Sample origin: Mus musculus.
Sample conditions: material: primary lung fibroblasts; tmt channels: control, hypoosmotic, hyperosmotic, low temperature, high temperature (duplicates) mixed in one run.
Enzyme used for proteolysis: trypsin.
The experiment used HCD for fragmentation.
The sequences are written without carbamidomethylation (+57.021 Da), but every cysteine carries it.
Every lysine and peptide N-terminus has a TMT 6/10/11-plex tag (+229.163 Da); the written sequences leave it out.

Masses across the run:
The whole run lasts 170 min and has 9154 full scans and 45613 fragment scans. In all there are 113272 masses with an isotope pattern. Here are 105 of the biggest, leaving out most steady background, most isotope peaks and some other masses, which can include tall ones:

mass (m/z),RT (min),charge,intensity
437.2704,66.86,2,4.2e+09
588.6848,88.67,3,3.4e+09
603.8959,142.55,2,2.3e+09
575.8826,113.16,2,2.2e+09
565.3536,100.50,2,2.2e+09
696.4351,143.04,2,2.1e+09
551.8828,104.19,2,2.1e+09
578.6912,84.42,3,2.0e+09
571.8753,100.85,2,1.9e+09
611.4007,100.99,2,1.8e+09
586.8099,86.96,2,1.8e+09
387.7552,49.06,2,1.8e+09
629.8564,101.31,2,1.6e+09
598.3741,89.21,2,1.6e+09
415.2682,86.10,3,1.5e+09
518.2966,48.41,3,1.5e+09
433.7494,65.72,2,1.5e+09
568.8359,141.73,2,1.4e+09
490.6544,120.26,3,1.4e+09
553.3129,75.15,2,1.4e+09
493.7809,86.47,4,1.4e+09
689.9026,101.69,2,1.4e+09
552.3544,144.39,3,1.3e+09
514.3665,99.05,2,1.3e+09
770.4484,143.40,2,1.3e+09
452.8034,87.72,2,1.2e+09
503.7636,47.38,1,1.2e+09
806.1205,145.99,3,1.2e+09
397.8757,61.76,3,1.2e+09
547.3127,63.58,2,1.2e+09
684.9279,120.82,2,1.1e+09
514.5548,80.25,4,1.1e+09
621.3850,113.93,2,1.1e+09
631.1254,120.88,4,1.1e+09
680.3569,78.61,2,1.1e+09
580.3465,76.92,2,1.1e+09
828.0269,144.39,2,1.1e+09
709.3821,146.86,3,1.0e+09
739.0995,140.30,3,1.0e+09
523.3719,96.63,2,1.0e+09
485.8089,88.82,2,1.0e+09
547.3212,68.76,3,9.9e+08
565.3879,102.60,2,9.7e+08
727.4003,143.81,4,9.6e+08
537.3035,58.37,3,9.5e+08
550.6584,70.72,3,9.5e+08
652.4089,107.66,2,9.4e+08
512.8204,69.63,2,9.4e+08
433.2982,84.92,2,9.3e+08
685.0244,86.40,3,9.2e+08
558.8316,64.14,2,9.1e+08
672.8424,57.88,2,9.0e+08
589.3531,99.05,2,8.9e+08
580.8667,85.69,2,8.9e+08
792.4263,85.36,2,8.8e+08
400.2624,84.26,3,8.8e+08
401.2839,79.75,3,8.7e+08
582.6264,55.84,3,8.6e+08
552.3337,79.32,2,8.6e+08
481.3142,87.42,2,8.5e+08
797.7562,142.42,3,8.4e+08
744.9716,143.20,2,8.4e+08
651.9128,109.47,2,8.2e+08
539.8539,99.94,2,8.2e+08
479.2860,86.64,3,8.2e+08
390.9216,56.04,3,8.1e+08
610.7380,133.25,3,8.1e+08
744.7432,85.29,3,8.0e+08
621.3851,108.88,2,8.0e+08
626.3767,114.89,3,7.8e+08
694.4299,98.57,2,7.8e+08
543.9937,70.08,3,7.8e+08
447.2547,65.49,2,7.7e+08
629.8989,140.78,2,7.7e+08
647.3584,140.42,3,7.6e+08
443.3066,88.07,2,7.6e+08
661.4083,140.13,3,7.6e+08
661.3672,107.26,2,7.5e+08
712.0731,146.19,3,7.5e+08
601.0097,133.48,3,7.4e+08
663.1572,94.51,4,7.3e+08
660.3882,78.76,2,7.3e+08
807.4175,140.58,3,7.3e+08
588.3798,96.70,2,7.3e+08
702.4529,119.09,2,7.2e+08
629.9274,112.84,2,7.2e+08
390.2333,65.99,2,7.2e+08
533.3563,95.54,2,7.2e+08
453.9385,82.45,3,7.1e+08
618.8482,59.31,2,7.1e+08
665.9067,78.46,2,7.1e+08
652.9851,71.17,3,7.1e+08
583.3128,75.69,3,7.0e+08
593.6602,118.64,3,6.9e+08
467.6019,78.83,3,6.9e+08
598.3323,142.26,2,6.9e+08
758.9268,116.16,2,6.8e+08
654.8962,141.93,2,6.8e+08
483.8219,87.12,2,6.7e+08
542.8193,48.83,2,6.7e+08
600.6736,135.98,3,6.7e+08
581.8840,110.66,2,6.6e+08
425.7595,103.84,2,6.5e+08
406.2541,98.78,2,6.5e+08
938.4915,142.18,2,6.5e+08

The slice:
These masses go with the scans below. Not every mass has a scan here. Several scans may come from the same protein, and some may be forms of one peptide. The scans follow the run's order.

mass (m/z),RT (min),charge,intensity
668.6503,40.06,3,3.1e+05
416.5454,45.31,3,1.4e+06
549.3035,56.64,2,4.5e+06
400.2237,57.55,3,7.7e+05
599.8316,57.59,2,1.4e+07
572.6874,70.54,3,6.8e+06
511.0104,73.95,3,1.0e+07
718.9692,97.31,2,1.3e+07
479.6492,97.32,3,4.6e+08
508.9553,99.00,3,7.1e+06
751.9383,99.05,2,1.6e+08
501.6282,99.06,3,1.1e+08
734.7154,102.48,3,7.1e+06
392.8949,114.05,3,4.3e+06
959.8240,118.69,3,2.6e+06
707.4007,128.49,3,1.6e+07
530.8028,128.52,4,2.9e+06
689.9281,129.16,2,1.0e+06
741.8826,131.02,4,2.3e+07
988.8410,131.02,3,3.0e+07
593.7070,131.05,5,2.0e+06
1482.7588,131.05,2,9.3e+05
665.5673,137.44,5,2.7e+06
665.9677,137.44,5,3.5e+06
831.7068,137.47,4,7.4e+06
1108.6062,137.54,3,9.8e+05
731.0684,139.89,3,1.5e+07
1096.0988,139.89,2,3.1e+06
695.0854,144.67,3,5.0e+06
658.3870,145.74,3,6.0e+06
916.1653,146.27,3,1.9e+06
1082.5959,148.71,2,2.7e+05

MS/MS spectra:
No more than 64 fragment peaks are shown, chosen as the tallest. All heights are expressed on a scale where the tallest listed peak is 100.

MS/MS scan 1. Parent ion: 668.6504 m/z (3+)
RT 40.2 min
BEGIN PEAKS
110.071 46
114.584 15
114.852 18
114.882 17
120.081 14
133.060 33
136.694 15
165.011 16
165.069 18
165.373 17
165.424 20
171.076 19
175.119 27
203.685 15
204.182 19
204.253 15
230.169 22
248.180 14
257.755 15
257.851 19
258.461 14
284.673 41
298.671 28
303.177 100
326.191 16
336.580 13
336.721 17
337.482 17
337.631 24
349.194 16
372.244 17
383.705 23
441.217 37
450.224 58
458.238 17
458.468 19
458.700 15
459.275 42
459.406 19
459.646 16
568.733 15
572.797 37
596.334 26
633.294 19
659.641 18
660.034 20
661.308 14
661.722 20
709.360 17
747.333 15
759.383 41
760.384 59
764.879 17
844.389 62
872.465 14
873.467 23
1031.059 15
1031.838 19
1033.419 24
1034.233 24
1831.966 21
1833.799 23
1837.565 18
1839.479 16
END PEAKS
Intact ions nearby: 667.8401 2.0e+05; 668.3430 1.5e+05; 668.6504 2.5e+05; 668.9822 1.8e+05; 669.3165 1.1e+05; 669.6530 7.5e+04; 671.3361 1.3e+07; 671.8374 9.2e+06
Peak labels: y2 = 303.177, y8 = 844.389, b7^2+ = 450.224, imm(H) = 110.071, b3 = 459.275, b7-H2O^2+ = 441.217, b4^2+ = 298.671, y1 = 175.119, b4 = 596.334, b6-H2O^2+ = 383.705, tag ion = 230.169, y6 = 633.294, b2 = 372.244, b5^2+ = 349.194, y7 = 747.333, imm(F) = 120.081
Peptide: AASHTSDFNPNAGSDQR (confidence 99%)
Protein: Ataxin-2 (Atxn2, O70305)

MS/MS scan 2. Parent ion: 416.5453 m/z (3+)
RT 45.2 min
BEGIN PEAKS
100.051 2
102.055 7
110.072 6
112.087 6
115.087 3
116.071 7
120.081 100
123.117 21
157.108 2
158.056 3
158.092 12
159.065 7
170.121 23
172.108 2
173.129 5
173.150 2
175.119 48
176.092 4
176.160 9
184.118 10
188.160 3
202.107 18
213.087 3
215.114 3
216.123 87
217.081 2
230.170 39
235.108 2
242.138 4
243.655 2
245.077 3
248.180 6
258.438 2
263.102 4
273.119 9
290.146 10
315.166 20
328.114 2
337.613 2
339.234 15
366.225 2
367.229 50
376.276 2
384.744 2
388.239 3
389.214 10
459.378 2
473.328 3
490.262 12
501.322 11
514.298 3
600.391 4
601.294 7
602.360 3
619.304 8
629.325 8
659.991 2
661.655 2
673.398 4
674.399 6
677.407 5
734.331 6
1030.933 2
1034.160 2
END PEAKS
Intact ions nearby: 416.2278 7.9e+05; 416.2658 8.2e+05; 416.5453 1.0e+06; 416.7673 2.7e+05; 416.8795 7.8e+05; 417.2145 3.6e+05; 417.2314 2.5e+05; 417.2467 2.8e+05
Peak labels: imm(F) = 120.081, b1 = 367.229, y1 = 175.119, tag ion = 230.170, b3^2+ = 315.166, a1 = 339.234, y1-NH3 = 158.092, y4 = 490.262, y3 = 389.214, b1^2+ = 184.118, y2 = 290.146, y2-NH3 = 273.119, b3 = 629.325, y5 = 619.304, y5-H2O = 601.294, imm(E) = 102.055, imm(H) = 110.072, imm(R-NH3) = 112.087, y6 = 734.331, internal FD = 263.102, internal DE = 245.077, b2 = 514.298, y1-H2O = 157.108, internal DE-CO = 217.081, internal FD-CO = 235.108
Peptide: HFDETVN(deam)R (confidence 99%)
Protein: Dolichyl-diphosphooligosaccharide--protein glycosyltransferase subunit 1 (Rpn1, Q91YQ5)

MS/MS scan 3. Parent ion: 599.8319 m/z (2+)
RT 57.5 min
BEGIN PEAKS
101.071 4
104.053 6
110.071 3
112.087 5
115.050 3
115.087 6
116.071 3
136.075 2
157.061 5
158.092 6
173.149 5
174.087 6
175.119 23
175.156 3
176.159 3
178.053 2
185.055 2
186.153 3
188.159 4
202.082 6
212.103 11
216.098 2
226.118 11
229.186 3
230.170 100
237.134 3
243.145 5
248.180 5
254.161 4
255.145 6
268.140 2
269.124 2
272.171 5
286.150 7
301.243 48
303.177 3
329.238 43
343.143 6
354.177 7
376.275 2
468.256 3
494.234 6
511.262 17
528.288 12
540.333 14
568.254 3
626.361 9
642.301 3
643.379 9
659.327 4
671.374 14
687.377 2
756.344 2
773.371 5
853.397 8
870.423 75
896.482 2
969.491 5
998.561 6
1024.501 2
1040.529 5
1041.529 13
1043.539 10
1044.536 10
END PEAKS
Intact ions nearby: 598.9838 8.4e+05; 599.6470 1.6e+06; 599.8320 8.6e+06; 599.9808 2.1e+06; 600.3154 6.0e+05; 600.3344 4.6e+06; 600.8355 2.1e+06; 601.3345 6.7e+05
Peak labels: tag ion = 230.170, y7 = 870.423, a1 = 301.243, b1 = 329.238, y1 = 175.119, y4-NH3 = 511.262, b3 = 540.333, b4 = 671.374, y4 = 528.288, internal PN = 212.103, internal PQ = 226.118, a4 = 643.379, y7-NH3 = 853.397, internal PQQ = 354.177, y2-NH3 = 286.150, internal PNM = 343.143, imm(M) = 104.053, y1-NH3 = 158.092, y6 = 773.371, imm(R-NH3) = 112.087, imm(Q) = 101.071, y5 = 659.327, y5-NH3 = 642.301, internal PNMPQ = 568.254, y2 = 303.177, y6-NH3 = 756.344, b6 = 896.482
Peptide: VPNMPQQR (confidence 99%)
Protein: Ataxin-2 (Atxn2, O70305)

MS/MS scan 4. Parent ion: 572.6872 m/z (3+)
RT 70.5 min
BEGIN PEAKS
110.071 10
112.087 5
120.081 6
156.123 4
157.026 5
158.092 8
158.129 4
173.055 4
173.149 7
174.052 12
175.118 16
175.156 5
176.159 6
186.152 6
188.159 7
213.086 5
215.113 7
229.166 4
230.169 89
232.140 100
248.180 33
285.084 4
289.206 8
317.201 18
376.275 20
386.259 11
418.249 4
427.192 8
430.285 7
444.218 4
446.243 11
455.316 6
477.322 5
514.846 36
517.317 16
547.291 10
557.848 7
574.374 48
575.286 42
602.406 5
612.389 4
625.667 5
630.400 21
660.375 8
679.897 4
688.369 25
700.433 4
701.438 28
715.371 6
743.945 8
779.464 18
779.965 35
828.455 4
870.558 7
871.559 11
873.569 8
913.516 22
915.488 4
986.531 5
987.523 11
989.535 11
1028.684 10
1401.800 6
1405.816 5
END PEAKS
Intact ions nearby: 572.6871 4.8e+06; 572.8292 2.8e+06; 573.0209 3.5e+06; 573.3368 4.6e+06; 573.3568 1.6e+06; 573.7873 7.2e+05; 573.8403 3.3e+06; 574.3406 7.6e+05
Peak labels: tag ion = 230.169, y3 = 574.374, b3 = 575.286, y5^2+ = 514.846, b4 = 688.369, y1 = 376.275, b1 = 317.201, b2 = 446.243, a3 = 547.291, y5 = 1028.684, a4 = 660.375, a1 = 289.206, y2 = 477.322, a2 = 418.249, y8^2+ = 700.433
Peptide: SEEIPKPTK (confidence 99%)
Protein: Pirin (Pir, Q9D711)

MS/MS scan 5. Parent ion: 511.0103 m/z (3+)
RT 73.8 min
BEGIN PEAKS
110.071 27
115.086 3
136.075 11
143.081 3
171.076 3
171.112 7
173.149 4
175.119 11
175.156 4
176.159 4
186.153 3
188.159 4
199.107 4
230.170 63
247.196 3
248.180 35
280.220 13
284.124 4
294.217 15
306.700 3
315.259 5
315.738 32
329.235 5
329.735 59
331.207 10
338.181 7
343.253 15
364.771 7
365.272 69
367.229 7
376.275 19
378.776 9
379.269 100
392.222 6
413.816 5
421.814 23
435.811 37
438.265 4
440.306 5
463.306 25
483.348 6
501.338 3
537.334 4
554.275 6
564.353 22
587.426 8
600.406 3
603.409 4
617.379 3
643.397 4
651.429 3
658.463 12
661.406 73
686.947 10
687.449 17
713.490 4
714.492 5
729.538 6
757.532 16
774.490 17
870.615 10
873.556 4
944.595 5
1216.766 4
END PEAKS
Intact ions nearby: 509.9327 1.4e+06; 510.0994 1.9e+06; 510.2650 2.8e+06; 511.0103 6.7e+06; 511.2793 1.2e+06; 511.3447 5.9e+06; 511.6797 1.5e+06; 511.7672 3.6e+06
Peak labels: b3^2+ = 379.269, y4 = 661.406, tag ion = 230.170, b2^2+ = 329.735, b4^2+ = 435.811, y2 = 463.306, y3 = 564.353, y1 = 376.275, y5 = 774.490, b3 = 757.532, b1^2+ = 294.217, b2 = 658.463, y4^2+ = 331.207, b4 = 870.615, b1 = 587.426, internal AV = 171.112, a3 = 729.538, y7 = 944.595, internal PT = 199.107, y6 = 873.556, y4-H2O = 643.397
Peptide: KAVLPTSK (confidence 99%)
Protein: Phosphopentomutase (Pgm2, Q7TSV4)

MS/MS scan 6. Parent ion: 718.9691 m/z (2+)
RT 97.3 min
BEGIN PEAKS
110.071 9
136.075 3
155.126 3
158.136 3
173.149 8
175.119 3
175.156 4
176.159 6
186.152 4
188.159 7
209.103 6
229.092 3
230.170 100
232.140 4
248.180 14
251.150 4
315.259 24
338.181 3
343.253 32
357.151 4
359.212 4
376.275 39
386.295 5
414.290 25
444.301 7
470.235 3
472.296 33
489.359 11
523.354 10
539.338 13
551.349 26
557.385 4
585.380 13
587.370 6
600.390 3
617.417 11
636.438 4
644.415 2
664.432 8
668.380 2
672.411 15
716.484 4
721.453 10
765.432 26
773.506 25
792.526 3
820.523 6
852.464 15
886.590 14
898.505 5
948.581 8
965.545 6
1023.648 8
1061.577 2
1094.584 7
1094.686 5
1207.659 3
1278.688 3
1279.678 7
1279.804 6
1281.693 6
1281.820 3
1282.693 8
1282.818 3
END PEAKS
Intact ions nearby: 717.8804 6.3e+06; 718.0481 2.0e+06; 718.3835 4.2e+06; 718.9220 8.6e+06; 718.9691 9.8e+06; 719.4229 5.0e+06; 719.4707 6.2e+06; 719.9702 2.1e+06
Peak labels: tag ion = 230.170, y1 = 376.275, b1 = 343.253, b3 = 551.349, y5 = 773.506, b2 = 414.290, a1 = 315.259, y6 = 886.590, y8-NH3^2+ = 539.338, y2 = 489.359, y3 = 617.417, b5 = 721.453, a3 = 523.354, imm(H) = 110.071, b4 = 664.432, y7 = 1023.648, b7 = 948.581, b6 = 820.523, internal AH = 209.103, a2 = 386.295, y8 = 1094.686, y4 = 716.484, a4 = 636.438, internal HL = 251.150, y3-NH3 = 600.390, a6 = 792.526
Peptide: LAHLGVQIK (confidence 99%)
Protein: Dolichyl-diphosphooligosaccharide--protein glycosyltransferase subunit 1 (Rpn1, Q91YQ5)
Apparently also in the isolation window: IEISPEYK [z=2] - b2 = 472.296, b3 = 585.380, y3 = 668.380, b4 = 672.411, y4 = 765.432, y5 = 852.464, b6 = 898.505, y6 = 965.545, y7 = 1094.584

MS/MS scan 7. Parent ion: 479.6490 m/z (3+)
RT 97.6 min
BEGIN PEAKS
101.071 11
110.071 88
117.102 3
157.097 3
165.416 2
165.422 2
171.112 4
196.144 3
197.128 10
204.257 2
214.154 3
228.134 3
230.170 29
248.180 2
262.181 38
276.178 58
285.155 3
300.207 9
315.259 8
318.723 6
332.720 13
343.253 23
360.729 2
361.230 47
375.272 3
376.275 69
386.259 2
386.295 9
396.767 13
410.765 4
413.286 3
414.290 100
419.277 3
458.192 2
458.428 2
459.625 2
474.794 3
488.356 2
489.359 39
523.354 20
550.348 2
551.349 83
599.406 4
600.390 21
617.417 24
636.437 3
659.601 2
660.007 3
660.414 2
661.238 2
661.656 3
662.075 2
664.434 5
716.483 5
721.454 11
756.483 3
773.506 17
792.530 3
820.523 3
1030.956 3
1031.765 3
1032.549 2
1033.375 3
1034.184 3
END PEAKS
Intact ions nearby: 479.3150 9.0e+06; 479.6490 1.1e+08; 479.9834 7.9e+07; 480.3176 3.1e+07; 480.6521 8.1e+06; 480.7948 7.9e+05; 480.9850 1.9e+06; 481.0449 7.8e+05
Same neutral mass as scan 6, at another charge and at about the same time. Recurring here: scan 6's b4, b5, b6, y1, y2, y3, y4 and y5.
Peak labels: b2 = 414.290, imm(H) = 110.071, b3 = 551.349, y1 = 376.275, b3^2+ = 276.178, b5^2+ = 361.230, y2 = 489.359, tag ion = 230.170, y3 = 617.417, b1 = 343.253, y3-NH3 = 600.390, a3 = 523.354, y5 = 773.506, b4^2+ = 332.720, imm(Q) = 101.071, b5 = 721.454, a2 = 386.295, a1 = 315.259, y4 = 716.483, b4 = 664.434, y3-H2O = 599.406, internal LG = 171.112, b6^2+ = 410.765, internal VQ = 228.134, internal GV = 157.097, y5-NH3 = 756.483, internal GVQ = 285.155, b7^2+ = 474.794, b6 = 820.523, a4 = 636.437, a6 = 792.530
Peptide: LAHLGVQIK (confidence 99%)
Protein: Dolichyl-diphosphooligosaccharide--protein glycosyltransferase subunit 1 (Rpn1, Q91YQ5)

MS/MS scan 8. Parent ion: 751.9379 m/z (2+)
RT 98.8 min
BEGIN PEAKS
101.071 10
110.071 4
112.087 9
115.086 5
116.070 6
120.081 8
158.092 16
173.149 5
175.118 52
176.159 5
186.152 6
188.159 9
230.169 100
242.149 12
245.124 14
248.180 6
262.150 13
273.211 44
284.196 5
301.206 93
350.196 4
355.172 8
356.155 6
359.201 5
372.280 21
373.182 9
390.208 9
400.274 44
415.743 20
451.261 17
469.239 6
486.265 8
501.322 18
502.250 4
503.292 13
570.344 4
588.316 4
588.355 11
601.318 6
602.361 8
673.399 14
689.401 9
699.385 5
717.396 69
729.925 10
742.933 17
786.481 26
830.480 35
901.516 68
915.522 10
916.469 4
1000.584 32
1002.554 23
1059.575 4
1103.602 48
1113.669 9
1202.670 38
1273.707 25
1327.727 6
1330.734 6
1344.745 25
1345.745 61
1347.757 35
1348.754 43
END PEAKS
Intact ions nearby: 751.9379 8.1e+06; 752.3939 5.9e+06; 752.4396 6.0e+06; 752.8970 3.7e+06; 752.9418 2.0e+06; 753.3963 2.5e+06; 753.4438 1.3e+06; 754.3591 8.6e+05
Peak labels: tag ion = 230.169, b1 = 301.206, b5 = 717.396, b7 = 901.516, y1 = 175.118, y10 = 1103.602, a1 = 273.211, b2 = 400.274, y11 = 1202.670, b6 = 830.480, b8 = 1000.584, y7 = 786.481, y9 = 1002.554, a2 = 372.280, b3 = 501.322, precursor-H2O^2+ = 742.933, y1-NH3 = 158.092, y6 = 673.399, y2-NH3 = 245.124, y2 = 262.150, y4 = 503.292, internal LQ = 242.149, b4 = 588.355, y8 = 915.522, imm(Q) = 101.071, b9 = 1113.669, a5 = 689.401, y3-NH3 = 373.182, imm(R-NH3) = 112.087, y3 = 390.208, y5 = 602.361, y4-NH3 = 486.265, b5-H2O = 699.385, internal IAV = 284.196, b4-H2O = 570.344
Peptide: AVTSEIAVLQSR (confidence 99%)
Protein: Dolichyl-diphosphooligosaccharide--protein glycosyltransferase subunit 1 (Rpn1, Q91YQ5)

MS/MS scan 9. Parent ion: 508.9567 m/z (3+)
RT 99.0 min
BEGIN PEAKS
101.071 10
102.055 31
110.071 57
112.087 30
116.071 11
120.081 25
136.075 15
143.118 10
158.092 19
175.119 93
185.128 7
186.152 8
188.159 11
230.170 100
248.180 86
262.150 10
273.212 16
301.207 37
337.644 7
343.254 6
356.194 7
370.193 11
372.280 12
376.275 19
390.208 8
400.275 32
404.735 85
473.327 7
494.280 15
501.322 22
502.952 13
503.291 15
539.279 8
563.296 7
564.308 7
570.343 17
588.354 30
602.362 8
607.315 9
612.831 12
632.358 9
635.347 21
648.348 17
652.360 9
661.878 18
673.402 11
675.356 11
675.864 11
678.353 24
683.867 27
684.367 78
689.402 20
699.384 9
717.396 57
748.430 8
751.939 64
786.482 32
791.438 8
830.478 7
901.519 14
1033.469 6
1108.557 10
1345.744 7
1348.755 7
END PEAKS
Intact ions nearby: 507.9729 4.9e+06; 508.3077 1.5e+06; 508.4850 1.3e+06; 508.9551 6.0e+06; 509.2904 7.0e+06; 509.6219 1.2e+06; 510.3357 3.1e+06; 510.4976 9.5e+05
Relative to scan 8, this peptide measures about 21.99 Da heavier. Recurring here: scan 8's b4, y1, y2, y3, y4, y5, y6 and y7.
Peak labels: tag ion = 230.170, y1 = 175.119, b1 = 301.207, b2 = 400.275, y7 = 786.482, imm(R-NH3) = 112.087, b4 = 588.354, b3 = 501.322, y1-NH3 = 158.092, b4-H2O = 570.343, a1 = 273.212, y4 = 503.291, precursor-H2O^3+ = 502.952, y11^2+ = 612.831, a2 = 372.280, y6 = 673.402, imm(Q) = 101.071, y2 = 262.150, y10-NH3 = 1108.557, y5 = 602.362, y3 = 390.208, a3 = 473.327, y10^2+ = 563.296
Peptide: AVTSEIAVLQSR and a sodium ion in place of a proton (+21.982 Da), position not fixed by the fragments (confidence 90%)
Protein: Dolichyl-diphosphooligosaccharide--protein glycosyltransferase subunit 1 (Rpn1, Q91YQ5)

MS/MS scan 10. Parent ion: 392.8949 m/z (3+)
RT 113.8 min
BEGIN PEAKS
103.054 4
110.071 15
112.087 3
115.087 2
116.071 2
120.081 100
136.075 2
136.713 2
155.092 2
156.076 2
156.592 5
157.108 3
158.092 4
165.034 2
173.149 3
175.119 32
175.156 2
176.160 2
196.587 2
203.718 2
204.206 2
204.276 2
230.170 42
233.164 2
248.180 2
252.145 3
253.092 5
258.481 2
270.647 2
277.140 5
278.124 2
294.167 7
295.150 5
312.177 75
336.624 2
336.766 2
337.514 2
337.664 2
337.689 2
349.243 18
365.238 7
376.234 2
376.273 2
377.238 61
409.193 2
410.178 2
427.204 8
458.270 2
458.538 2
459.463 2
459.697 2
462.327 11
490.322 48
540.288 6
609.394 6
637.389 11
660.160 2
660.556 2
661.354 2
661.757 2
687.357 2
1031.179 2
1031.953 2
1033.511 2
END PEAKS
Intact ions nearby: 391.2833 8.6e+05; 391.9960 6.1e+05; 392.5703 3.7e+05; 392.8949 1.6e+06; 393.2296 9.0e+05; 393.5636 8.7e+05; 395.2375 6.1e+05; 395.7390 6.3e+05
Peak labels: imm(F) = 120.081, y2 = 312.177, b1 = 377.238, b2 = 490.322, tag ion = 230.170, y1 = 175.119, a1 = 349.243, imm(H) = 110.071, a2 = 462.327, b3 = 637.389, y3 = 427.204, y2-H2O = 294.167, a3 = 609.394, y4 = 540.288, y2-NH3 = 295.150, internal DH = 253.092, y2^2+ = 156.592, y1-NH3 = 158.092, imm(R-NH3) = 112.087, y1-H2O = 157.108, y4^2+ = 270.647, y5 = 687.357, y3-H2O = 409.193, y3-NH3 = 410.178
Peptide: FLFLDHR (confidence 99%)
Protein: Circadian locomoter output cycles protein kaput (Clock, O08785) (or a close relative)

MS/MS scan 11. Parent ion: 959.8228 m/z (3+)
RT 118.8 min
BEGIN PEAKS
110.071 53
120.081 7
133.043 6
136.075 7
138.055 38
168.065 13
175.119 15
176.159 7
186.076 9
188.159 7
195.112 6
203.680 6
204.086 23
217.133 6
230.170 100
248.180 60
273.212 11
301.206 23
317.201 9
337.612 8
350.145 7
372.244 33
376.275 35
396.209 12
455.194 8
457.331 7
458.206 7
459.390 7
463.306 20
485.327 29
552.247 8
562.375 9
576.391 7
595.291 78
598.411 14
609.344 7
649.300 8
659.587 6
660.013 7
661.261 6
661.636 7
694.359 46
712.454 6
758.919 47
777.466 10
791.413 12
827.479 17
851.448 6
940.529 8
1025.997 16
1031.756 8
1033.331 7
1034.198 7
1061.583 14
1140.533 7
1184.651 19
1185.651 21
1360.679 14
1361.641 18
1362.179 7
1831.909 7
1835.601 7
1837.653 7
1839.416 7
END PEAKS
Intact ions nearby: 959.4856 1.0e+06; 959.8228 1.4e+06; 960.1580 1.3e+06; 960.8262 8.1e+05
Peak labels: tag ion = 230.170, y11^2+ = 758.919, y1 = 376.275, b2 = 372.244, b3 = 485.327, b1 = 301.206, b10 = 1361.641, b6 = 827.479, y15^2+ = 1025.997, y7 = 1061.583, b4 = 598.411, a1 = 273.212, y3 = 562.375, a3 = 457.331, y17^2+ = 1140.533, y8^2+ = 609.344, y5 = 851.448, imm(C(cam)) = 133.043, b5 = 712.454
Peptide: AALLNDCVCDGLERPICESVK (confidence 98%)
Protein: Growth arrest-specific protein 1 (Gas1, Q01721)

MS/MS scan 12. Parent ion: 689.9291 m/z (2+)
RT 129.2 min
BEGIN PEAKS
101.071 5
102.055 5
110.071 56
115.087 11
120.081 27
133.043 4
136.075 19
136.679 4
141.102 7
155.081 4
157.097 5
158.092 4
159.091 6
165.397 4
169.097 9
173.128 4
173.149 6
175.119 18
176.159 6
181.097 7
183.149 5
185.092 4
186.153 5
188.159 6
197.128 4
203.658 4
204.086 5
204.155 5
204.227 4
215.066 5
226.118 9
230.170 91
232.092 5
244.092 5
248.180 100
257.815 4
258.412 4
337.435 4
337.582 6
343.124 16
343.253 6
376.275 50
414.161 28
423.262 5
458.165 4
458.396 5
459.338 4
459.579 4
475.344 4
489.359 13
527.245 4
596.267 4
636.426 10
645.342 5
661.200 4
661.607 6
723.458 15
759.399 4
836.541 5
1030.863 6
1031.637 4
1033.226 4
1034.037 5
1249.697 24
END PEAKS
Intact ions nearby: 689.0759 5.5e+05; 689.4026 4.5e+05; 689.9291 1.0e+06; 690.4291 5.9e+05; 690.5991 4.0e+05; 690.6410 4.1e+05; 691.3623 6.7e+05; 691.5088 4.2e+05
Peak labels: -
Peptide: unidentified

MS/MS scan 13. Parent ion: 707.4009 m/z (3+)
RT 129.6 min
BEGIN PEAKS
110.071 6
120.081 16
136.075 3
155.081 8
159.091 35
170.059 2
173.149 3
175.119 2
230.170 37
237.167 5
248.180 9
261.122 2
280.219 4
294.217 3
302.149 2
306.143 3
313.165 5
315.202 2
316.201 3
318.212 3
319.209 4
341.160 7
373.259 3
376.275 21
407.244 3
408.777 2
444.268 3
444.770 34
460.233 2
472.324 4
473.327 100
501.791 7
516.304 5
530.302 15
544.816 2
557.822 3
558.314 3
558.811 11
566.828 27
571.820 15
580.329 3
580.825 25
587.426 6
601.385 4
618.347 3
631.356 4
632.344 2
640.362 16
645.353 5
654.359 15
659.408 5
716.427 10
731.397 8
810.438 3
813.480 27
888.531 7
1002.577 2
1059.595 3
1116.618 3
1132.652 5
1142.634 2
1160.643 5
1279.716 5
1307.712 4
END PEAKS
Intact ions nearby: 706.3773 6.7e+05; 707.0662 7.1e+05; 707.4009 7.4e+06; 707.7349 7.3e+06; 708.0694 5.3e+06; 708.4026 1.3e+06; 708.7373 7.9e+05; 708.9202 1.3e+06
Peak labels: y2 = 473.327, tag ion = 230.170, imm(W) = 159.091, b3^2+ = 444.770, y5 = 813.480, b6^2+ = 580.825, y1 = 376.275, imm(F) = 120.081, b6-H2O^2+ = 571.820, b7^2+ = 654.359, b5^2+ = 530.302, y4 = 716.427, internal PG = 155.081, b9^2+ = 731.397, internal PGW = 341.160, b4^2+ = 501.791, b3 = 888.531, b1 = 587.426, a7 = 1279.716, b6 = 1160.643, y3 = 659.408, y2^2+ = 237.167, b7-H2O^2+ = 645.353, a6 = 1132.652, b7 = 1307.712, internal GTF = 306.143, b5 = 1059.595, y5^2+ = 407.244, b1^2+ = 294.217, b4 = 1002.577, b6-H2O = 1142.634, internal FPG = 302.149
Peptide: KWDNGTFPGWPK (confidence 99%)
Protein: Splicing factor 3A subunit 3 (Sf3a3, Q9D554)

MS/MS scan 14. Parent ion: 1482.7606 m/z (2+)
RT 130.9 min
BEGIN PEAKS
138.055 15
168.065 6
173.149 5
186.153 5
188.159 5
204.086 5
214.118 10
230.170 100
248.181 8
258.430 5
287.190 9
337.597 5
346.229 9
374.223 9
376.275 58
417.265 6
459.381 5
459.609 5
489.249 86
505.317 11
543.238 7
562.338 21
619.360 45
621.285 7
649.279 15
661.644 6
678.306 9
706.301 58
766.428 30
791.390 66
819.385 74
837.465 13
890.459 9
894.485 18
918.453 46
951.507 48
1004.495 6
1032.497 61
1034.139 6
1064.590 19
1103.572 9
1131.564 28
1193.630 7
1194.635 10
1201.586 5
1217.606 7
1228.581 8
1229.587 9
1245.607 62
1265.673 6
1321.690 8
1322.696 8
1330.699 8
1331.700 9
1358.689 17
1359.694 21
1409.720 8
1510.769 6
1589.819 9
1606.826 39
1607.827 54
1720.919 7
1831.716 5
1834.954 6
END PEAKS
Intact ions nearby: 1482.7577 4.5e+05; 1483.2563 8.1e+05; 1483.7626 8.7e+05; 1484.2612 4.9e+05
Peak labels: tag ion = 230.170, b3 = 489.249, b6 = 819.385, a6 = 791.390, b10 = 1245.607, b8 = 1032.497, b5 = 706.301, y1 = 376.275, y15 13C = 1607.827, y8 = 951.507, b7 = 918.453, y4 = 619.360, y15 = 1606.826, y5 = 766.428, b9 = 1131.564, y3 = 562.338, b11 13C = 1359.694, y9 = 1064.590, y7 = 894.485, b11 = 1358.689, b4 = 649.279, y6 = 837.465, y2 = 505.317, y10 13C = 1194.635, internal VN = 214.118, b10-NH3 13C = 1229.587, a7 = 890.459, b1 = 287.190, b2 = 374.223, a9 = 1103.572, a5 = 678.306, a11 13C = 1331.700, a2 = 346.229, y12 13C = 1322.696, y12 = 1321.690, a11 = 1330.699, b10-NH3 = 1228.581, y10 = 1193.630, a10 = 1217.606, internal PTSGAE = 543.238, a4 = 621.285, a8 = 1004.495
Peptide: GSDCGIVNVNIPTSGAEIGGAFGGEK (confidence 99%)
Protein: Alpha-aminoadipic semialdehyde dehydrogenase (Aldh7a1, Q9DBF1)

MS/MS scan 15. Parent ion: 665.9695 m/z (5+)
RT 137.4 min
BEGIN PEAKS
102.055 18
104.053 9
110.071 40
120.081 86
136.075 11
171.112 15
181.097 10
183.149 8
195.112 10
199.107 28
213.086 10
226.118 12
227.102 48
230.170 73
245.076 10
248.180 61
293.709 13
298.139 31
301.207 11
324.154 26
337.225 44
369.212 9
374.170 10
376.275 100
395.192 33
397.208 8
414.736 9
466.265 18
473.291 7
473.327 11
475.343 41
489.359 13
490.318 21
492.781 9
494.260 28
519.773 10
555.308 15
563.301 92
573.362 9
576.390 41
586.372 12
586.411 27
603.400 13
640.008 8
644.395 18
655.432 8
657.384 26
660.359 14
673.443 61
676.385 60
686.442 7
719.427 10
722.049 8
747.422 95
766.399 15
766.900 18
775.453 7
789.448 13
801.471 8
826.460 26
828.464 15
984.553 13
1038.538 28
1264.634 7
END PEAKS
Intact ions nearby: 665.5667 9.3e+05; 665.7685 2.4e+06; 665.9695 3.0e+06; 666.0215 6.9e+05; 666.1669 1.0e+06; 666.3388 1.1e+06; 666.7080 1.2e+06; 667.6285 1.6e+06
Peak labels: y1 = 376.275, b5 = 747.422, b3 = 563.301, imm(F) = 120.081, tag ion = 230.170, y4 = 673.443, b4 = 676.385, internal PE = 227.102, y4^2+ = 337.225, y3 = 576.390, y2 = 475.343, internal APPE = 395.192, internal PEA = 298.139, internal PPEAV = 494.260, internal PT = 199.107, b6-H2O = 826.460, internal PPE = 324.154, imm(E) = 102.055, internal AV = 171.112, internal PQ = 226.118, b1 = 301.207, internal DP = 213.086, internal PP = 195.112, internal PEF = 374.170, a5 = 719.427, internal PT-H2O = 181.097, y4-H2O = 655.432, internal DLAP = 397.208, internal KD = 473.291
Peptide: AFDLAPPEAVPQQKDPDPEFPTVK with an M+2 precursor (confidence 90%)
Protein: Phosphopentomutase (Pgm2, Q7TSV4)

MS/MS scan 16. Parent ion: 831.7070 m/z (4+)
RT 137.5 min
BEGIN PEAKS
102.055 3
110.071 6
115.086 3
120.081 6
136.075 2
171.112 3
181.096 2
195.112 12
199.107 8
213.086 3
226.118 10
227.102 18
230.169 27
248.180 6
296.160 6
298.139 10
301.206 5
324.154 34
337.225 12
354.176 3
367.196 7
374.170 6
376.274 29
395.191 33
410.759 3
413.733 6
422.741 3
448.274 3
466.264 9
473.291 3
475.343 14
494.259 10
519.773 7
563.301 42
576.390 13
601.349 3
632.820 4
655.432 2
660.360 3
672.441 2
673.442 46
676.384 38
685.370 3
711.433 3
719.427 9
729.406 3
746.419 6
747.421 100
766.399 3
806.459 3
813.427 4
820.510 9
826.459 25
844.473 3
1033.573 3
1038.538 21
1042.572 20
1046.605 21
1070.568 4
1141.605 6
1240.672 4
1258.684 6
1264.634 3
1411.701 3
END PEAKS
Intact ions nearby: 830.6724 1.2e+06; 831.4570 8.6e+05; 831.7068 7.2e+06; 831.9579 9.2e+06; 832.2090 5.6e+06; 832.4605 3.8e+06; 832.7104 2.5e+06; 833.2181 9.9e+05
Peak labels: b5 = 747.421, y4 = 673.442, b3 = 563.301, b4 = 676.384, internal PPE = 324.154, internal APPE = 395.191, y1 = 376.274, tag ion = 230.169, b6-H2O = 826.459, y7 = 1046.605, y14^2+ = 1042.572, internal PE = 227.102, y2 = 475.343, y3 = 576.390, y4^2+ = 337.225, internal PP = 195.112, internal PPEAV = 494.259, internal PQ = 226.118, internal PEA = 298.139, y5 = 820.510, a5 = 719.427, internal PT = 199.107, imm(F) = 120.081, b9 = 1141.605, y9 = 1258.684, internal PEF = 374.170, b1 = 301.206, b10 = 1240.672, b8 = 1070.568, y5^2+ = 410.759, internal AV = 171.112, internal PQQK = 711.433, b2 = 448.274, b6 = 844.473, internal KD = 473.291, internal QKD = 601.349, internal PQQ = 354.176, internal KDPD = 685.370, imm(E) = 102.055, b5-H2O = 729.406, internal DP = 213.086, b15^2+ = 1033.573, internal PT-H2O = 181.096, y4-H2O = 655.432
Peptide: AFDLAPPEAVPQQKDPDPEFPTVK (confidence 99%)
Protein: Phosphopentomutase (Pgm2, Q7TSV4)

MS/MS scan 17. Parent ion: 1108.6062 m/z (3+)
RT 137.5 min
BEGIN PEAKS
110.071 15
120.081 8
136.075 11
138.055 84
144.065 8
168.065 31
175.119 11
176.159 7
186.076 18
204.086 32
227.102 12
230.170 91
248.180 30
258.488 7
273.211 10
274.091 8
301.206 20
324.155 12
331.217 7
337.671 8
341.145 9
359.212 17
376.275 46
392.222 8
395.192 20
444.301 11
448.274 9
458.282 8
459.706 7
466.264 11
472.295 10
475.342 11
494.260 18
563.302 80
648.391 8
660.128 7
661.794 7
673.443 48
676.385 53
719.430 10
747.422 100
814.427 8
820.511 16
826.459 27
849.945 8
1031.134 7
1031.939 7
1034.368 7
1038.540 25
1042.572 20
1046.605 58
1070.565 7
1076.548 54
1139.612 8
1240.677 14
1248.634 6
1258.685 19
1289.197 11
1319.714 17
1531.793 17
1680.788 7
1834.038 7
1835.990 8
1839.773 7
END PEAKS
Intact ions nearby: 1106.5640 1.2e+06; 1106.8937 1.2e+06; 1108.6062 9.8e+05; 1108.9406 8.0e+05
The same neutral mass as scan 16, at another charge and at about the same time. The peaks in common include that scan's b10, y1, y2, y4, y5, y7, y9 and y14^2+.
Peak labels: b5 = 747.422, tag ion = 230.170, b3 = 563.302, y7 = 1046.605, b4 = 676.385, y4 = 673.443, y1 = 376.275, b6-H2O = 826.459, b1 = 301.206, internal APPE = 395.192, y14^2+ = 1042.572, y9 = 1258.685, internal PPEAV = 494.260, b11-H2O = 1319.714, y5 = 820.511, b10 = 1240.677, internal PE = 227.102, internal PPE = 324.155, y19^2+ = 1289.197, y2 = 475.342, a5 = 719.430, a1 = 273.211, b2 = 448.274, b17^2+ = 1139.612, a4 = 648.391, imm(F) = 120.081, b8 = 1070.565
Peptide: AFDLAPPEAVPQQKDPDPEFPTVK (confidence 99%)
Protein: Phosphopentomutase (Pgm2, Q7TSV4)

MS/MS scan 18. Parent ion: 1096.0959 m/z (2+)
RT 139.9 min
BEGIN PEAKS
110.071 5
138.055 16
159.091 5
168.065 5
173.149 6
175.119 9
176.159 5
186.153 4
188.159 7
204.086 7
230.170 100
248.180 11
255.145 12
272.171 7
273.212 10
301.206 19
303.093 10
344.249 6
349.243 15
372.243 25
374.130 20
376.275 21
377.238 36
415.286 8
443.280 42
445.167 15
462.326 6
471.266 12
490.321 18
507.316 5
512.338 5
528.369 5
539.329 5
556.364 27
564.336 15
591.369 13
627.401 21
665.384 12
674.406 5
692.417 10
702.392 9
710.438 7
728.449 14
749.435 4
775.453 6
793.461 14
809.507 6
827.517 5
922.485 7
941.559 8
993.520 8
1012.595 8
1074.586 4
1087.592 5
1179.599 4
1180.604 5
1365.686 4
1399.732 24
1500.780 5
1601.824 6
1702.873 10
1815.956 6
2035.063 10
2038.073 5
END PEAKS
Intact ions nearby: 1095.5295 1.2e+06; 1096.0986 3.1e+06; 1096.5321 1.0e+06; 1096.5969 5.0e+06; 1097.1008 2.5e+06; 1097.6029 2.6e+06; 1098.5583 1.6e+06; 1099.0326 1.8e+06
Peak labels: tag ion = 230.170, b3 = 443.280, b4 = 556.364, b2 = 372.243, b5 = 627.401, y1 = 376.275, b1 = 301.206, y3 = 564.336, b6 = 728.449, y4 = 665.384, a1 = 273.212, y7 = 993.520, b8 = 941.559, a3 = 415.286, b9 = 1012.595, b6-H2O = 710.438, y6 = 922.485, a2 = 344.249, b7-H2O = 809.507, y2 = 507.316, imm(W) = 159.091, b7 = 827.517, precursor-NH3^2+ = 1087.592, a4 = 528.369, y8 13C = 1180.604, y8 = 1179.599
Peptide: AAALATVNAWAEQTGMK (confidence 99%)
Protein: Cytoskeleton-associated protein 5 (Ckap5, A2AGT5)

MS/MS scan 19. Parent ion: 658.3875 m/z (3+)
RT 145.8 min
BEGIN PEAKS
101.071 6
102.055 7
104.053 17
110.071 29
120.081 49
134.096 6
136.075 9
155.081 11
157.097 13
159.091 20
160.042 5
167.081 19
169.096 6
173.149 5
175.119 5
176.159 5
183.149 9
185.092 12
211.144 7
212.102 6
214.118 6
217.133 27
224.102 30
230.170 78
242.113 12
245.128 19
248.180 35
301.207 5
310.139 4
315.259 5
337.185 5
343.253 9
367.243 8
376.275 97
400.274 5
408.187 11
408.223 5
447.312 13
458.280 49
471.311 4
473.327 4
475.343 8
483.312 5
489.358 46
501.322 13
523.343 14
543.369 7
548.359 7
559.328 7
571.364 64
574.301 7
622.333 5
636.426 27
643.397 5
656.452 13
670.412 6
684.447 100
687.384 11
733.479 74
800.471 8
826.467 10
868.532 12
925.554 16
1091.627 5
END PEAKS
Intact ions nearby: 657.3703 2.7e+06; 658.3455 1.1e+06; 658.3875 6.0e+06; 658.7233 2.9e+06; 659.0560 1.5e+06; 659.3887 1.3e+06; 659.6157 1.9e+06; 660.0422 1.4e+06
Peak labels: b4 = 684.447, y1 = 376.275, tag ion = 230.170, y4 = 733.479, b3 = 571.364, imm(F) = 120.081, b2 = 458.280, y2 = 489.358, internal PSG-H2O = 224.102, internal PF-CO = 217.133, y3 = 636.426, internal PS-H2O = 167.081, internal PF = 245.128, imm(M) = 104.053, b7 = 925.554, internal PS-CO = 157.097, a4 = 656.452, internal PS = 185.092, internal PSG = 242.113, b6 = 868.532, internal GP = 155.081, b1 = 343.253, internal LP-CO = 183.149, y4^2+ = 367.243, a3 = 543.369, internal LP = 211.144, b9-H2O = 1091.627, a1 = 315.259
Peptide: LDLLPSGPSMPFIK (confidence 99%)
Protein: Mediator of RNA polymerase II transcription subunit 13 (Med13, Q5SWW4)

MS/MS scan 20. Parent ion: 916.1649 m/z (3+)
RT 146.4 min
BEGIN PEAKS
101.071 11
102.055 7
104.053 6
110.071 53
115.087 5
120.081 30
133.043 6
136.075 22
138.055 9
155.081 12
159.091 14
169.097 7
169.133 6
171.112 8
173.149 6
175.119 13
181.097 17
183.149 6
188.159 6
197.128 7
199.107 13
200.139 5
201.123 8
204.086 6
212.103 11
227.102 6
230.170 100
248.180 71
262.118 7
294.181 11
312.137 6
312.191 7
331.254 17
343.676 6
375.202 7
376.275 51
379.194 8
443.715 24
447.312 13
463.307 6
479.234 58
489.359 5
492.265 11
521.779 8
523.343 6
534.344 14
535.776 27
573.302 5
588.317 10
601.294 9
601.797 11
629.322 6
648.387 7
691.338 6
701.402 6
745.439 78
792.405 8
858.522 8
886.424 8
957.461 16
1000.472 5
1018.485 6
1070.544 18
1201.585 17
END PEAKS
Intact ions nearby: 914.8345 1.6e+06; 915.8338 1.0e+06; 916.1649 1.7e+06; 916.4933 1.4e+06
Peak labels: tag ion = 230.170, y5 = 745.439, b7^2+ = 479.234, imm(H) = 110.071, y1 = 376.275, imm(F) = 120.081, b8^2+ = 535.776, b6^2+ = 443.715, b8 = 1070.544, internal PT-H2O = 181.097, b9 = 1201.585, b7 = 957.461, y3 = 534.344, internal PT = 199.107, y2 = 447.312, internal PTI-H2O = 294.181, b9^2+ 13C = 601.797, internal PN = 212.103, b2 = 492.265, b9^2+ = 601.294, internal PT-CO = 171.112, b5^2+ = 379.194, b6 = 886.424, y6 = 858.522, imm(E) = 102.055, internal FN = 262.118, internal PTI = 312.191, internal IFN = 375.202, y4 = 648.387, b11-H2O^2+ = 691.338, b4^2+ = 343.676, imm(M) = 104.053, b3 = 629.322, internal PTIFN = 573.302
Peptide: FDHGAEAIMPTIFNLIPNSAK with an M+2 precursor (confidence 95%)
Protein: CLIP-associating protein 1 (Clasp1, Q80TV8)

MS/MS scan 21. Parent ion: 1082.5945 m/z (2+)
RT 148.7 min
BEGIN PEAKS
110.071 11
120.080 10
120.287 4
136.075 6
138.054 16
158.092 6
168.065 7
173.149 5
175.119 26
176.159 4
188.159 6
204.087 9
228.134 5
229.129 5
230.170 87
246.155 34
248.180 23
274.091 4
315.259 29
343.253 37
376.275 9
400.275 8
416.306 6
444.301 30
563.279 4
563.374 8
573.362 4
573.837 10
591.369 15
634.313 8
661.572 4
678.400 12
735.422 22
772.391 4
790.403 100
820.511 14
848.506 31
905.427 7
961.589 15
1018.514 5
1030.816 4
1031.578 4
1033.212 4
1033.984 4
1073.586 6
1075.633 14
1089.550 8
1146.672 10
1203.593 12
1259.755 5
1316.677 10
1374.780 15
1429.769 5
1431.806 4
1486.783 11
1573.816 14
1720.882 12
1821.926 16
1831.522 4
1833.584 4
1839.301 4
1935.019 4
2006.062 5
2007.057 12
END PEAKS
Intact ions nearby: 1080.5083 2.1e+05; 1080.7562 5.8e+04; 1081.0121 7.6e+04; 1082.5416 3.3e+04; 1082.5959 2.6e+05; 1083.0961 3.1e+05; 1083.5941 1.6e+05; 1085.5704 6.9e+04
Peak labels: y8 = 790.403, tag ion = 230.170, b1 = 343.253, y2 = 246.155, b6 = 848.506, b2 = 444.301, a1 = 315.259, y1 = 175.119, b5 = 735.422, y18 = 1821.926, b7 = 961.589, b11 = 1374.780, b3 = 591.369, b8 = 1075.633, y16 = 1573.816, a6 = 820.511, y17 = 1720.882, y12 = 1203.593, b4 = 678.400, y15 = 1486.783, y13 = 1316.677, b9 = 1146.672, imm(F) = 120.080, a3 = 563.374, y11 = 1089.550, y6 = 634.313, y9 = 905.427, y1-NH3 = 158.092, a2 = 416.306, precursor-H2O^2+ = 1073.586, y10 = 1018.514, y14 = 1429.769, b10 = 1259.755, internal LN = 228.134, y2-NH3 = 229.129, b12 = 1431.806, y8-H2O = 772.391, y5 = 563.279, b3-H2O = 573.362
Peptide: LTFSGLLNALDGVASTEAR (confidence 99%)
Protein: Mitochondrial chaperone BCS1 (Bcs1l, Q9CZP5)

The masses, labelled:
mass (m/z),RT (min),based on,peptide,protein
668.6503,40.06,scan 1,AASHTSDFNPNAGSDQR,Atxn2
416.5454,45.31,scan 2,HFDETVN(deam)R,Rpn1
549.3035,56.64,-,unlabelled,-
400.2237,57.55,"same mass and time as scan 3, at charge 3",VPNMPQQR,Atxn2
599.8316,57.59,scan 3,VPNMPQQR,Atxn2
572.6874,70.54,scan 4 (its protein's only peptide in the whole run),SEEIPKPTK,Pir (rests on one peptide)
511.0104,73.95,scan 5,KAVLPTSK,Pgm2
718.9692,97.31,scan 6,LAHLGVQIK,Rpn1
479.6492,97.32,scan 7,LAHLGVQIK,Rpn1
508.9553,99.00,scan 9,"AVTSEIAVLQSR plus a sodium ion in place of a proton (+21.982 Da), site not determined",Rpn1
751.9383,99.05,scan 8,AVTSEIAVLQSR,Rpn1
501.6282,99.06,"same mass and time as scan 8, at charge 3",AVTSEIAVLQSR,Rpn1
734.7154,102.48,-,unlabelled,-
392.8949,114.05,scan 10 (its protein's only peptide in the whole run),FLFLDHR,Clock (or a close relative) (rests on one peptide)
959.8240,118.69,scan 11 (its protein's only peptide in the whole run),AALLNDCVCDGLERPICESVK,Gas1 (rests on one peptide)
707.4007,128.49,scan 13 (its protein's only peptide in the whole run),KWDNGTFPGWPK,Sf3a3 (rests on one peptide)
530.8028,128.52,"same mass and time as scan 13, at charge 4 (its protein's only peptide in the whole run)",KWDNGTFPGWPK,Sf3a3 (rests on one peptide)
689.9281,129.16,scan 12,unlabelled,-
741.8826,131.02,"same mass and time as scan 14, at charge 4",GSDCGIVNVNIPTSGAEIGGAFGGEK,Aldh7a1
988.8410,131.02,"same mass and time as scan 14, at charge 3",GSDCGIVNVNIPTSGAEIGGAFGGEK,Aldh7a1
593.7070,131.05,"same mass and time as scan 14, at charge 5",GSDCGIVNVNIPTSGAEIGGAFGGEK,Aldh7a1
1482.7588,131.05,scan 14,GSDCGIVNVNIPTSGAEIGGAFGGEK,Aldh7a1
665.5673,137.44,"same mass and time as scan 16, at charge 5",AFDLAPPEAVPQQKDPDPEFPTVK,Pgm2
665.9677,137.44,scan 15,AFDLAPPEAVPQQKDPDPEFPTVK with an M+2 precursor,Pgm2
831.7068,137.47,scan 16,AFDLAPPEAVPQQKDPDPEFPTVK,Pgm2
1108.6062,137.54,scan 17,AFDLAPPEAVPQQKDPDPEFPTVK,Pgm2
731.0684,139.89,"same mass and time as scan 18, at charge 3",AAALATVNAWAEQTGMK,Ckap5
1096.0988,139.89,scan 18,AAALATVNAWAEQTGMK,Ckap5
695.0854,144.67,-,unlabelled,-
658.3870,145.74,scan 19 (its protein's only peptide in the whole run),LDLLPSGPSMPFIK,Med13 (rests on one peptide)
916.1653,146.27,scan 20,FDHGAEAIMPTIFNLIPNSAK with an M+2 precursor,Clasp1
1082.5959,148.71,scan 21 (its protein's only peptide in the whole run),LTFSGLLNALDGVASTEAR,Bcs1l (rests on one peptide)

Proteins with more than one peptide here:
- Scans 1 and 3: 2 peptides of Ataxin-2 (Atxn2, O70305). These scans cover residues 497-513 and 973-980 of its 1285 residues.
- Scans 2, 6, 7, 8 and 9: 3 peptides of Dolichyl-diphosphooligosaccharide--protein glycosyltransferase subunit 1 (Rpn1, Q91YQ5). These scans cover residues 82-90, 496-503 and 526-537 of its 608 residues.
- Scans 5, 15, 16 and 17: 2 peptides of Phosphopentomutase (Pgm2, Q7TSV4). These scans cover residues 277-300 and 541-548 of its 620 residues.